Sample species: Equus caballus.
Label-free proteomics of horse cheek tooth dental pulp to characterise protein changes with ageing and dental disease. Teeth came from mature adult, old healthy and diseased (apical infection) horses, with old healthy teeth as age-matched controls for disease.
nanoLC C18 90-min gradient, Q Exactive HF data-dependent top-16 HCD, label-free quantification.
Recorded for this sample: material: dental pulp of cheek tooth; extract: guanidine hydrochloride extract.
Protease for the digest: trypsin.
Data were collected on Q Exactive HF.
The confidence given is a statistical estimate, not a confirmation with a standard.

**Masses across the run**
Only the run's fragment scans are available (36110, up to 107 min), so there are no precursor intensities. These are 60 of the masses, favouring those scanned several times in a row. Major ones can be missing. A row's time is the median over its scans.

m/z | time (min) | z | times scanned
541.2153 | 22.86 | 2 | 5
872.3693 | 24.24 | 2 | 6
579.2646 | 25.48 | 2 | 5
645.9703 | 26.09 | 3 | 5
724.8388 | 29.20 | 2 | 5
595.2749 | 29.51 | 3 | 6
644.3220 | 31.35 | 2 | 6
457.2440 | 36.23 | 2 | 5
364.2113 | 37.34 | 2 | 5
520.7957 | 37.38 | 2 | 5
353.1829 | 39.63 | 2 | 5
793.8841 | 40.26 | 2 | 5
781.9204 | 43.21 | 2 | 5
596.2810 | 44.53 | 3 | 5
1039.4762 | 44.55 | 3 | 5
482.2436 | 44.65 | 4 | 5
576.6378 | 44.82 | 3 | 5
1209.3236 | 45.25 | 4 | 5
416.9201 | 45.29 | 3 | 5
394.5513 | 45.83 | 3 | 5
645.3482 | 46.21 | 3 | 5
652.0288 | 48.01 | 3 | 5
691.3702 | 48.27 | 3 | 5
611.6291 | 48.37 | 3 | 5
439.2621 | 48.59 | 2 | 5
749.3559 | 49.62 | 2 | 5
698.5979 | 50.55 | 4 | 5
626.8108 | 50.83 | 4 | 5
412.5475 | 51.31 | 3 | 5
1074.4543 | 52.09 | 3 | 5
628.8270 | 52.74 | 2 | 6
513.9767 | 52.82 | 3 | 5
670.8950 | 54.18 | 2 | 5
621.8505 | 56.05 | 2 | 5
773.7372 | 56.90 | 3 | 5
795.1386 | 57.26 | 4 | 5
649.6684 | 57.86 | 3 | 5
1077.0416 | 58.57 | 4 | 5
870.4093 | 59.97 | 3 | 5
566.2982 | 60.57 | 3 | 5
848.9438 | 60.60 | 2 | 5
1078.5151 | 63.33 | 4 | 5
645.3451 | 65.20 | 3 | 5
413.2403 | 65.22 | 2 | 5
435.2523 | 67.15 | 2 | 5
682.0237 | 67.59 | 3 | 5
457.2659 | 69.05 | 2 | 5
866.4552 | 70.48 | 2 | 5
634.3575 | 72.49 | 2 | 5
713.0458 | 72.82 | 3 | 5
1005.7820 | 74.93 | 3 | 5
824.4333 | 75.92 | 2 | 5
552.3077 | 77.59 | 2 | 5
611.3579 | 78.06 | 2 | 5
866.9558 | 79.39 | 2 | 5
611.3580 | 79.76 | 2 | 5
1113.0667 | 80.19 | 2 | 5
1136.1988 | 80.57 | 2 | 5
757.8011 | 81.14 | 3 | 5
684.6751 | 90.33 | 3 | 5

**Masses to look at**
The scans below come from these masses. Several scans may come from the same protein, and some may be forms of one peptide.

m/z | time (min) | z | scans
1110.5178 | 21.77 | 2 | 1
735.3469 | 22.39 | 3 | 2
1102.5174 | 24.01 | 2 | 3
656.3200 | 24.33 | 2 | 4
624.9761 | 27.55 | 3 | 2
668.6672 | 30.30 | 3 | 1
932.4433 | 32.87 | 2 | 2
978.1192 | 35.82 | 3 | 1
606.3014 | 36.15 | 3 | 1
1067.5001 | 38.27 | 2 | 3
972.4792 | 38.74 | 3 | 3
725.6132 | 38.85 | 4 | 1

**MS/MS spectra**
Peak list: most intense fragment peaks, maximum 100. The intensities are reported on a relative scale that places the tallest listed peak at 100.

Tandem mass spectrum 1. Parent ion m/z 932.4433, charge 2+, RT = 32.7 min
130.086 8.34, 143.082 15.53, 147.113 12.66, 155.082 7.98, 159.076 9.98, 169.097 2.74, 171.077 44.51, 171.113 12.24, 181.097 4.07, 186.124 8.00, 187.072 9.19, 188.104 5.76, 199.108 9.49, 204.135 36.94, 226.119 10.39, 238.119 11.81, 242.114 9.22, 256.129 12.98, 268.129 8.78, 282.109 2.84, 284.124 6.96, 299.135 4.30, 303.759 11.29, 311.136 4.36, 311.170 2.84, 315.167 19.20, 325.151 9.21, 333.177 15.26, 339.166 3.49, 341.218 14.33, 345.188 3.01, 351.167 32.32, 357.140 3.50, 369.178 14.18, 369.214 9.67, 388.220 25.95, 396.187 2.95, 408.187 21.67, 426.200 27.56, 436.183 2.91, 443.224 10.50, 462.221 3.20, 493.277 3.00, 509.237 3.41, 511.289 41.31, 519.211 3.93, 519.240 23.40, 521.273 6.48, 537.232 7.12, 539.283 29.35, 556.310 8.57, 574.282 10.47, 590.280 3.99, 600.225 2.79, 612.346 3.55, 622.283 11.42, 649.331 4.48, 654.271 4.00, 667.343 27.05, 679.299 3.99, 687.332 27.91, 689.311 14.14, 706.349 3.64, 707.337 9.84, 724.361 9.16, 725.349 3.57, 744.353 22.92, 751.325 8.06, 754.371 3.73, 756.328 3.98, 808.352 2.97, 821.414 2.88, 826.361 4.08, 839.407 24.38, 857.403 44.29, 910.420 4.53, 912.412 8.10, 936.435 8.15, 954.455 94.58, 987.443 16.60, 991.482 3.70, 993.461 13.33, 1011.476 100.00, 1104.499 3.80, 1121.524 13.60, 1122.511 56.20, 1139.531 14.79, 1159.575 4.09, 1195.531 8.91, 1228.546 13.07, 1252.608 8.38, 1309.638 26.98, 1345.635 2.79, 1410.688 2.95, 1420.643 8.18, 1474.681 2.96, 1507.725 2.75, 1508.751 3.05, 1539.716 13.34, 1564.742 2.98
Ions assigned: 130.09: y_1-NH3 | 143.08: int. P(+15.99)G-CO | 147.11: y_1 | 155.08: int. GP | 159.08: a_2 | 169.10: int. PA | 171.08: int. P(+15.99)G | 171.11: int. GI | 181.10: int. PT-H2O | 186.12: y_2-H2O | 187.07: b_2 | 199.11: int. PT | 204.14: y_2 | 226.12: int. GPA | 238.12: int. GPT-H2O | 256.13: int. GPT | 268.13: int. P(+15.99)GP | 282.11: b_3-H2O | 315.17: y_3-H2O | 325.15: int. GPP(+15.99)G | 333.18: y_3 | 339.17: int. P(+15.99)GPA | 357.14: b_4 | 369.18: int. P(+15.99)GPT | 369.21: int. PTGI | 396.19: int. QGPP(+15.99) | 426.20: int. P(+15.99)GPTG | 436.18: b_5-H2O | 462.22: y_4 | 519.24: y_5 | 537.23: b_6-H2O | 539.28: int. P(+15.99)GPTGI | 590.28: y_6 | 687.33: y_7 | 707.34: b_8-H2O | 725.35: b_8 | 744.35: y_8 | 754.37: y_16++ | 839.41: y_18++ | 857.40: y_9 | 910.42: b_10 | 936.44: y_10-H2O | 954.46: y_10 | 993.46: y_11-H2O | 1011.48: y_11 | 1121.52: y_12-H2O | 1122.51: y_12-NH3 | 1139.53: y_12 | 1252.61: y_13 | 1309.64: y_14 | 1345.64: b_15 | 1410.69: y_15 | 1507.73: y_16
Sequences that fit:
  GEP(+15.99)GPTGIQGPP(+15.99)GPAGEEGK, 0.70
Source protein: Collagen type I alpha 1 chain (COL1A1, A0A9L0RB71), if the peptide is right

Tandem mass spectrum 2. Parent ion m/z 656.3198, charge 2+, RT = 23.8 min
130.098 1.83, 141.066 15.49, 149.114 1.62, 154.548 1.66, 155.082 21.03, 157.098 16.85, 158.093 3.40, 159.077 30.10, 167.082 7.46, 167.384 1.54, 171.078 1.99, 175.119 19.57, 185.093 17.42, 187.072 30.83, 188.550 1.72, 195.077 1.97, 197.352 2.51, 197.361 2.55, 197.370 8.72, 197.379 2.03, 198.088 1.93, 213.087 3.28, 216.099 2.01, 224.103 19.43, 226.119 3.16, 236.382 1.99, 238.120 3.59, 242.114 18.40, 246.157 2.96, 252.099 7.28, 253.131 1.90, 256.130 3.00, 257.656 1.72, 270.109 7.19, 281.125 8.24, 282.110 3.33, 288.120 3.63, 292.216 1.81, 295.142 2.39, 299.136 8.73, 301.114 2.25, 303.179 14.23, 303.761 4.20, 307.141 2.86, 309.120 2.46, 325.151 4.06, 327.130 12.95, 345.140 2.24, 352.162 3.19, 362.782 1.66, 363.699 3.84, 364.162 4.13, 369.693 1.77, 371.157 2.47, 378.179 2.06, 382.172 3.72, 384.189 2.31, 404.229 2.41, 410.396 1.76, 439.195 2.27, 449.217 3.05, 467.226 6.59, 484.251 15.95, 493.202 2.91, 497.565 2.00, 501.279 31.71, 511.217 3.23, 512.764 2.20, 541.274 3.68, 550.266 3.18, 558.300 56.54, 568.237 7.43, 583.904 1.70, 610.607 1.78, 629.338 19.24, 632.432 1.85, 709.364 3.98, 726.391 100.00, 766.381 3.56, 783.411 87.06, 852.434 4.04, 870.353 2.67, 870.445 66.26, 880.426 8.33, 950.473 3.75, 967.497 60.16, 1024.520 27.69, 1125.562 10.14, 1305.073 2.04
Ions assigned: 155.08: int. GP | 157.10: int. PS-CO | 158.09: y_1-NH3 | 159.08: a_2 | 167.08: int. PS-H2O | 175.12: y_1 | 185.09: int. PS | 187.07: b_2 | 224.10: int. GPS-H2O | 226.12: int. GPA | 238.12: int. TGP-H2O | 242.11: int. GPS | 246.16: y_2 | 256.13: int. TGP | 270.11: b_3-H2O | 288.12: b_3 | 299.14: int. GPSG | 303.18: y_3 | 327.13: b_4-H2O | 345.14: b_4 | 363.70: y_8++ | 404.23: y_4 | 467.23: int. PSGPAG | 484.25: y_11++ | 501.28: y_5 | 511.22: b_6-H2O | 512.76: y_12++ | 541.27: y_6-NH3 | 558.30: y_6 | 568.24: b_7-H2O | 629.34: y_7 | 709.36: y_8-NH3 | 726.39: y_8 | 766.38: y_9-NH3 | 783.41: y_9 | 852.43: y_10-H2O | 870.45: y_10 | 950.47: y_11-NH3 | 967.50: y_11 | 1024.52: y_12 | 1125.56: y_13
Sequences that fit:
  GETGPSGPAGPTGAR, 0.99
Source protein: Collagen type I alpha 1 chain (COL1A1, A0A9L0RB71)

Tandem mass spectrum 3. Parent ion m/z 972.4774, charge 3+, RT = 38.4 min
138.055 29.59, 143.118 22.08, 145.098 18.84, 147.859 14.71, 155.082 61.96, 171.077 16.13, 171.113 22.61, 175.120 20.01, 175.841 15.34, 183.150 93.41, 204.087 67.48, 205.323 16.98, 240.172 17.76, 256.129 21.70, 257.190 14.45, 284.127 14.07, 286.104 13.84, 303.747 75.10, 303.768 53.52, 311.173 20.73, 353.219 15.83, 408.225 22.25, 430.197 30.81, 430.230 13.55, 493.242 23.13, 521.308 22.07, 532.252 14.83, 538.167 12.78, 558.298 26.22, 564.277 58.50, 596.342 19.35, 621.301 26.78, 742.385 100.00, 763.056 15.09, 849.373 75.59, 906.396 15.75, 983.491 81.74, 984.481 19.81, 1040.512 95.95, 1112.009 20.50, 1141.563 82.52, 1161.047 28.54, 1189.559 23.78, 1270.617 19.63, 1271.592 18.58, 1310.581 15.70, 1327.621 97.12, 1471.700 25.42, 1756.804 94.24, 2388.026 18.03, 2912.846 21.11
Ions assigned: nothing assigned
Sequences that fit: not identified

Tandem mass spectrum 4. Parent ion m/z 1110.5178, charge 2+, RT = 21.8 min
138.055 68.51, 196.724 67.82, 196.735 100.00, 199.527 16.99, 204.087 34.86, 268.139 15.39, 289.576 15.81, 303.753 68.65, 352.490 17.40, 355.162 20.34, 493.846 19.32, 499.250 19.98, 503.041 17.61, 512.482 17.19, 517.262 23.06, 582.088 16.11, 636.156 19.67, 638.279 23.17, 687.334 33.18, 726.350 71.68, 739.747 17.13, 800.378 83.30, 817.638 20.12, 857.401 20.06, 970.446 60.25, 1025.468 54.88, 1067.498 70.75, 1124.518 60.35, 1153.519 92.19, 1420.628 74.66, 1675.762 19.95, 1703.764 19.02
Ions assigned: 355.16: int. EAGP | 499.25: y_5-H2O | 517.26: y_5 | 687.33: y_7 | 726.35: b_8 | 800.38: y_8 | 857.40: y_9 | 970.45: y_10 | 1025.47: b_11 | 1067.50: y_11 | 1124.52: y_12 | 1153.52: b_13 | 1420.63: b_16 | 1675.76: a_19 | 1703.76: b_19
Sequences that fit:
  GETGPAGRP(+15.99)GEAGPP(+15.99)GP(+15.99)P(+15.99)GP(+15.99)AGEK, 0.35
Source protein: Collagen type I alpha 1 chain (COL1A1, A0A9L0RB71), if the peptide is right

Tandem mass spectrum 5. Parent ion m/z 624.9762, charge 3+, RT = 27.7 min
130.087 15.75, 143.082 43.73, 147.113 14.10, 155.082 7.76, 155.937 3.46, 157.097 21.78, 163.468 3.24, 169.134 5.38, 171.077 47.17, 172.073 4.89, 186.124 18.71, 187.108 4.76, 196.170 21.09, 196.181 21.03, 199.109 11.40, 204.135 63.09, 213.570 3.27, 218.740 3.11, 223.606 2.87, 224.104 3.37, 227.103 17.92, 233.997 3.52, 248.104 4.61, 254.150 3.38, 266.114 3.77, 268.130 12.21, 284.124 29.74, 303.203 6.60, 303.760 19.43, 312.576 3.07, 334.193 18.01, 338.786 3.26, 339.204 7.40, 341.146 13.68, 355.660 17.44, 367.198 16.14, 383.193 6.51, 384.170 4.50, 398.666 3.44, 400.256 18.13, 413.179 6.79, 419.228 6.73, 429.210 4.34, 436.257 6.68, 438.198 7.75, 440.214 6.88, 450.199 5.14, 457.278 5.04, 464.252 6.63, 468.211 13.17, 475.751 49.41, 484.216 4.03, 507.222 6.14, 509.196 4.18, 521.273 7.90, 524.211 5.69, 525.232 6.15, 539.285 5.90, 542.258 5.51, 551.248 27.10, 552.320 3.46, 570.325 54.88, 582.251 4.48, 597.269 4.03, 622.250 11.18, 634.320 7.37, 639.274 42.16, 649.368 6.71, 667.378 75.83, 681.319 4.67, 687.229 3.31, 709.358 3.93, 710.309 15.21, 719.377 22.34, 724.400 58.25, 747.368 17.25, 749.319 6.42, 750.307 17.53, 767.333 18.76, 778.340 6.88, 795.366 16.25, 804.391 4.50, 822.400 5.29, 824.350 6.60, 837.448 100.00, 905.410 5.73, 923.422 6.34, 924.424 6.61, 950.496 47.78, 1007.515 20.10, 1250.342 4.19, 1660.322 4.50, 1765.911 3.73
Ions assigned: 130.09: y_1-NH3 | 143.08: int. GP(+15.99)-CO | 147.11: y_1 | 155.08: int. GP | 157.10: b_2 | 171.08: int. GP(+15.99) | 172.07: int. GN | 186.12: y_2-H2O | 187.11: y_2-NH3 | 199.11: int. P(+15.99)P(+15.99)-CO | 204.14: y_2 | 227.10: int. P(+15.99)P(+15.99) | 254.15: int. GPV | 268.13: int. P(+15.99)GP | 284.12: int. GP(+15.99)P(+15.99) | 303.20: y_3 | 334.19: y_7++ | 341.15: int. GP(+15.99)P(+15.99)G | 367.20: int. P(+15.99)GPV | 383.19: b_4 | 400.26: y_4 | 419.23: y_9++ | 438.20: int. P(+15.99)GPP(+15.99)G | 440.21: b_5 | 457.28: y_5 | 464.25: int. PP(+15.99)GPV | 468.21: int. P(+15.99)P(+15.99)GPS | 475.75: y_10++ | 484.22: int. PSGNAG | 521.27: int. PP(+15.99)GPVG | 525.23: int. P(+15.99)P(+15.99)GPSG | 551.25: int. P(+15.99)P(+15.99)GPP(+15.99)G | 570.33: y_6 | 667.38: y_7 | 681.32: b_8 | 724.40: y_8 | 778.34: b_9-NH3 | 795.37: b_9 | 837.45: y_9 | 905.41: b_11-H2O | 923.42: b_11 | 924.42: b_11 13C | 950.50: y_10 | 1007.52: y_11
Sequences that fit:
  VGP(+15.99)P(+15.99)GPSGNAGP(+15.99)P(+15.99)GPP(+15.99)GPVGK, 0.55
  VGPP(+15.99)GP(+15.99)SGNAGP(+15.99)P(+15.99)GPP(+15.99)GPVGK, 0.15
Too few site-determining ions to place the modification firmly.
Source protein: Collagen type I alpha 1 chain (COL1A1, A0A9L0RB71), if the peptide is right

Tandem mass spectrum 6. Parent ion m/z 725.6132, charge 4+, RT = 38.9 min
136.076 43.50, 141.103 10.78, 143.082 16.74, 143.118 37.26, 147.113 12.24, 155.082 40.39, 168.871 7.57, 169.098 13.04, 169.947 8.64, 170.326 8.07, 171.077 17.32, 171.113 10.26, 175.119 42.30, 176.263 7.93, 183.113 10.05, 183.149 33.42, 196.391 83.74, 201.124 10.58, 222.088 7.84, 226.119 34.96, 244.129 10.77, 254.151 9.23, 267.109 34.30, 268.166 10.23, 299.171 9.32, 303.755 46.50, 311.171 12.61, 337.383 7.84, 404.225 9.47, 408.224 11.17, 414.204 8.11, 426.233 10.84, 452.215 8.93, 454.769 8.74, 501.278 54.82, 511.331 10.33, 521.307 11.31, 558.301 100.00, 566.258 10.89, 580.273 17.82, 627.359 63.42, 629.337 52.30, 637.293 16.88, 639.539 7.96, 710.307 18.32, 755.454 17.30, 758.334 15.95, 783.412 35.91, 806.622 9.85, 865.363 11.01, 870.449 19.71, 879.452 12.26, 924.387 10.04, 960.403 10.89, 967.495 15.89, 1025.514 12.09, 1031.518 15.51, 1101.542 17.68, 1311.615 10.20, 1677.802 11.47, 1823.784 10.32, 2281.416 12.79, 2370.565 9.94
Ions assigned: 143.12: a_2 | 171.11: b_2 | 175.12: y_1 | 226.12: int. GPA | 254.15: b_3-H2O | 268.17: int. GPI | 311.17: b_4-H2O | 404.23: y_4 | 408.22: b_5-H2O | 426.23: b_5 | 452.22: int. P(+15.99)P(+15.99)GPA | 501.28: y_5 | 521.31: b_6-H2O | 558.30: y_6 | 629.34: y_7 | 783.41: y_9 | 870.45: y_10 | 879.45: b_10 | 967.50: y_11 | 1311.62: y_15
Sequences that fit:
  GLTGPIGP(+15.99)P(+15.99)GPAGAP(+15.99)GDKGETGPSGPAGPTGAR, 0.30
  GLTGPIGPP(+15.99)GP(+15.99)AGAP(+15.99)GDKGETGPSGPAGPTGAR, 0.05
Too few site-determining ions to place the modification firmly.
Source protein: Collagen type I alpha 1 chain (COL1A1, A0A9L0RB71), if the peptide is right

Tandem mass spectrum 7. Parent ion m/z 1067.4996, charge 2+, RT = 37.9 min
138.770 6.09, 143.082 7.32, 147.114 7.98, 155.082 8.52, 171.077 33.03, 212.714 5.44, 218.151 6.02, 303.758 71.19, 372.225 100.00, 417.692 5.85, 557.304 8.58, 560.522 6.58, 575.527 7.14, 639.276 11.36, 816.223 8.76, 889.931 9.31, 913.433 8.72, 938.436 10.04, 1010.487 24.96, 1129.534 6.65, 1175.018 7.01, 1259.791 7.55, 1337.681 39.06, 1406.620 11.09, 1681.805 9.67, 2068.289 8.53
Ions assigned: 147.11: y_1 | 218.15: y_2 | 372.23: y_4 | 557.30: y_6 | 913.43: y_10 | 1010.49: y_11
Sequences that fit:
  GEP(+15.99)GPP(+15.99)GPAGFAGPP(+15.99)GADGQPGAK, 0.30
Source protein: Collagen type I alpha 1 chain (COL1A1, A0A9L0RB71), if the peptide is right

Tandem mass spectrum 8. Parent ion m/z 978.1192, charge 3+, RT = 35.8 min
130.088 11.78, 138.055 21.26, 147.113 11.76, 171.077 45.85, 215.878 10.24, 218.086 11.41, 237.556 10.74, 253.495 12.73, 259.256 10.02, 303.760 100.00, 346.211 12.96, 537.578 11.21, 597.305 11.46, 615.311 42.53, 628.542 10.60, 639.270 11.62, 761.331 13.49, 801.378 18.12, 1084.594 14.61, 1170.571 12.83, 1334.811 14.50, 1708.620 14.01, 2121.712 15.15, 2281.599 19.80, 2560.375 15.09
Ions assigned: nothing assigned
Sequences that fit: unassigned

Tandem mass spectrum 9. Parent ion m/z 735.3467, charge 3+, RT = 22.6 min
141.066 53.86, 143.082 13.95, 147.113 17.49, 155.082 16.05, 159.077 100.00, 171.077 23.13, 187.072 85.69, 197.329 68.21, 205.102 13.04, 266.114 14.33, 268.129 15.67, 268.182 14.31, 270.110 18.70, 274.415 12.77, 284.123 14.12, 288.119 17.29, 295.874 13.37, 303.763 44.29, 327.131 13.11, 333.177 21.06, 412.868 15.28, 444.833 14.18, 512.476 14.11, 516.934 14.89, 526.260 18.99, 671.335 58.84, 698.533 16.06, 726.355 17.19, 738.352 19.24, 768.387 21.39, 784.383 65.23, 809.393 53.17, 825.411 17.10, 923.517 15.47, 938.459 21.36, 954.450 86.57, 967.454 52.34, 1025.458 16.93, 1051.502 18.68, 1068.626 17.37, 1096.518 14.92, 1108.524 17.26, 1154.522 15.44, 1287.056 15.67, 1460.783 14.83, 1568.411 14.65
Ions assigned: 143.08: int. P(+15.99)G-CO | 147.11: y_1 | 155.08: int. GP | 159.08: a_2 | 171.08: int. P(+15.99)G | 187.07: b_2 | 268.13: int. P(+15.99)GP | 270.11: b_3-H2O | 284.12: int. GP(+15.99)P(+15.99) | 288.12: b_3 | 327.13: b_4-H2O | 333.18: y_3 | 526.26: y_11++ | 671.34: y_7 | 726.36: b_8 | 768.39: y_8 | 825.41: y_9 | 938.46: y_10 | 1025.46: b_11 | 1051.50: y_11 | 1096.52: b_12 | 1108.52: y_12
Sequences that fit:
  GETGPAGRP(+15.99)GEAGP(+15.99)P(+15.99)GPP(+15.99)GPAGEK, 0.55
  GETGPAGRP(+15.99)GEAGPP(+15.99)GP(+15.99)P(+15.99)GPAGEK, 0.10
Too few site-determining ions to place the modification firmly.
Source protein: Collagen type I alpha 1 chain (COL1A1, A0A9L0RB71), if the peptide is right

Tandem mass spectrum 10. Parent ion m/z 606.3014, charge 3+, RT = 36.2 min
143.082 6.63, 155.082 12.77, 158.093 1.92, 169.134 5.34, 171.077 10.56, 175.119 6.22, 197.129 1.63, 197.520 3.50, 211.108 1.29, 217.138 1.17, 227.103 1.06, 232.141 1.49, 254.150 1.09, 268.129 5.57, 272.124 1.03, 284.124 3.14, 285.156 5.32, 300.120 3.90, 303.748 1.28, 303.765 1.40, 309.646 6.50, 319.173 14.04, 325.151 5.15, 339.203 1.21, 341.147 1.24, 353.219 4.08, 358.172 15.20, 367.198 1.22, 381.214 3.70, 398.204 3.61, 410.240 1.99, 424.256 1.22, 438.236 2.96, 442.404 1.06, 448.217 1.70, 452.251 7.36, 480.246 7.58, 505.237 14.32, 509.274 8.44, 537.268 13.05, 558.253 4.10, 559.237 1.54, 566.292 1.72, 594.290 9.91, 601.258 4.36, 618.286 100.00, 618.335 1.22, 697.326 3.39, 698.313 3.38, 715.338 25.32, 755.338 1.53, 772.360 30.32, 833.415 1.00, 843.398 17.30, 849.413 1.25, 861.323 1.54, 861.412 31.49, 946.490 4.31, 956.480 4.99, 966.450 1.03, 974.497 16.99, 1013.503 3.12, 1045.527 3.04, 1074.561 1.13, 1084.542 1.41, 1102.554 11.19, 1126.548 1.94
Ions assigned: 143.08: int. P(+15.99)G-CO | 155.08: b_2 | 158.09: y_1-NH3 | 171.08: int. P(+15.99)G | 175.12: y_1 | 211.11: int. PP(+15.99) | 232.14: y_2 | 254.15: int. VGP | 268.13: b_3 | 284.12: int. P(+15.99)GP(+15.99) | 300.12: int. P(+15.99)GE | 309.65: y_6++ | 319.17: y_3 | 325.15: b_4 | 339.20: int. LAGP | 358.17: y_7++ | 367.20: int. P(+15.99)VGP | 381.21: int. PP(+15.99)GL | 448.22: y_4 | 452.25: int. PP(+15.99)GLA | 480.25: int. PP(+15.99)GP(+15.99)V | 505.24: y_5 | 509.27: a_6 | 537.27: b_6 | 566.29: a_7 | 594.29: b_7 | 601.26: y_6-NH3 | 618.29: y_6 | 697.33: y_7-H2O | 698.31: y_7-NH3 | 715.34: y_7 | 755.34: y_8-NH3 | 772.36: y_8 | 833.42: a_10 | 843.40: y_9 | 861.41: b_10 | 956.48: y_10 | 974.50: b_11 | 1013.50: y_11 | 1045.53: b_12 | 1074.56: a_13 | 1084.54: b_13-H2O | 1102.55: b_13 | 1126.55: y_12
Sequences that fit:
  GPP(+15.99)GP(+15.99)VGPP(+15.99)GLAGPP(+15.99)GESGR, 0.40
  GP(+15.99)P(+15.99)GPVGPP(+15.99)GLAGPP(+15.99)GESGR, 0.30
Too few site-determining ions to place the modification firmly.
Source protein: Collagen type I alpha 1 chain (COL1A1, A0A9L0RB71), if the peptide is right

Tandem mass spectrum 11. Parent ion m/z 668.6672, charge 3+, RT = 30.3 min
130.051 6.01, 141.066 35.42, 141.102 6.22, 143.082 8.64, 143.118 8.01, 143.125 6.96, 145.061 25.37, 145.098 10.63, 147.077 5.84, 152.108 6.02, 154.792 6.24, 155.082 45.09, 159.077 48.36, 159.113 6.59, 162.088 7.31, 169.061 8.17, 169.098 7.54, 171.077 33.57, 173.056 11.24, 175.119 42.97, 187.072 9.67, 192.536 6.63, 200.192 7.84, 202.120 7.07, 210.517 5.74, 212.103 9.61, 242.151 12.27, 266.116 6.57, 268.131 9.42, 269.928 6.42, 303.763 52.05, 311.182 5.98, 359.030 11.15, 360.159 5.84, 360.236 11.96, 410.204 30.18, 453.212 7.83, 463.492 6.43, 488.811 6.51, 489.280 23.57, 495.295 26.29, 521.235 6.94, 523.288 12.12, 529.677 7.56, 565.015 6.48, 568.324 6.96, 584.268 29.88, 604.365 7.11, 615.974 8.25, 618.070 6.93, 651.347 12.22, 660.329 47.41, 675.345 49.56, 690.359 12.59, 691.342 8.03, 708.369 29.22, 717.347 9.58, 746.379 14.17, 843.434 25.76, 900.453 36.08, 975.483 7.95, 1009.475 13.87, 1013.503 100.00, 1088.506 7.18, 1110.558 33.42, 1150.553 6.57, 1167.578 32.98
Ions assigned: 141.10: int. PA-CO | 143.08: int. P(+15.99)G-CO | 155.08: int. PG | 159.08: a_2 | 169.06: b_2-H2O | 169.10: int. PA | 171.08: int. P(+15.99)G | 175.12: y_1 | 187.07: b_2 | 242.15: int. IQ | 266.12: b_3-H2O | 268.13: int. GPP(+15.99) | 360.24: y_3 | 410.20: int. PGPTG | 489.28: y_4 | 521.24: b_6-H2O | 523.29: int. PGPTGI | 675.35: y_6 | 691.34: b_8-H2O | 746.38: y_7 | 843.43: y_8 | 900.45: y_9 | 1013.50: y_10 | 1110.56: y_11 | 1150.55: y_12-NH3 | 1167.58: y_12
Sequences that fit:
  GEPGPTGIQGPP(+15.99)GPAGEEGKR, 0.75
Source protein: Collagen type I alpha 1 chain (COL1A1, A0A9L0RB71), if the peptide is right

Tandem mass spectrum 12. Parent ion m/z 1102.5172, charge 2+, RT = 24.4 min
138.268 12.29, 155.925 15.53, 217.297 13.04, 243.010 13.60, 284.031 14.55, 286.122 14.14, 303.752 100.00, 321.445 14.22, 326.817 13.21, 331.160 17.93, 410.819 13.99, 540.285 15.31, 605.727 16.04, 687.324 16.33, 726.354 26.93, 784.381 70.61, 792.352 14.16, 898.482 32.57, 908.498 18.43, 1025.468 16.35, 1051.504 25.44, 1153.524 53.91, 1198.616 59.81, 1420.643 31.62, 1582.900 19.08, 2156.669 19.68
Ions assigned: 687.32: y_7 | 726.35: b_8 | 784.38: y_8 | 1025.47: b_11 | 1051.50: y_11 | 1153.52: b_13 | 1420.64: b_16
Sequences that fit:
  GETGPAGRP(+15.99)GEAGPP(+15.99)GPP(+15.99)GP(+15.99)AGEK, 0.30
Source protein: Collagen type I alpha 1 chain (COL1A1, A0A9L0RB71), if the peptide is right

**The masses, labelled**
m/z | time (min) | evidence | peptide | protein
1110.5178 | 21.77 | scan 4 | GETGPAGRP(+15.99)GEAGPP(+15.99)GP(+15.99)P(+15.99)GP(+15.99)AGEK (only a guess) | COL1A1, if the peptide is right
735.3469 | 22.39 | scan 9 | GETGPAGRP(+15.99)GEAGP(+15.99)P(+15.99)GPP(+15.99)GPAGEK (uncertain) | COL1A1, if the peptide is right
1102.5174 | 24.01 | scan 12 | GETGPAGRP(+15.99)GEAGPP(+15.99)GPP(+15.99)GP(+15.99)AGEK (only a guess) | COL1A1, if the peptide is right
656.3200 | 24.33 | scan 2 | GETGPSGPAGPTGAR | COL1A1
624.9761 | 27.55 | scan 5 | VGP(+15.99)P(+15.99)GPSGNAGP(+15.99)P(+15.99)GPP(+15.99)GPVGK (uncertain) | COL1A1, if the peptide is right
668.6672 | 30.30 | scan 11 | GEPGPTGIQGPP(+15.99)GPAGEEGKR (uncertain) | COL1A1, if the peptide is right
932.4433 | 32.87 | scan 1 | GEP(+15.99)GPTGIQGPP(+15.99)GPAGEEGK (uncertain) | COL1A1, if the peptide is right
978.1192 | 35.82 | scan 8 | no label | -
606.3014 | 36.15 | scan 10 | GPP(+15.99)GP(+15.99)VGPP(+15.99)GLAGPP(+15.99)GESGR (only a guess) | COL1A1, if the peptide is right
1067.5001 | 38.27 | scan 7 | GEP(+15.99)GPP(+15.99)GPAGFAGPP(+15.99)GADGQPGAK (only a guess) | COL1A1, if the peptide is right
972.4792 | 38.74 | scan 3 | no label | -
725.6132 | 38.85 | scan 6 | GLTGPIGP(+15.99)P(+15.99)GPAGAP(+15.99)GDKGETGPSGPAGPTGAR (only a guess) | COL1A1, if the peptide is right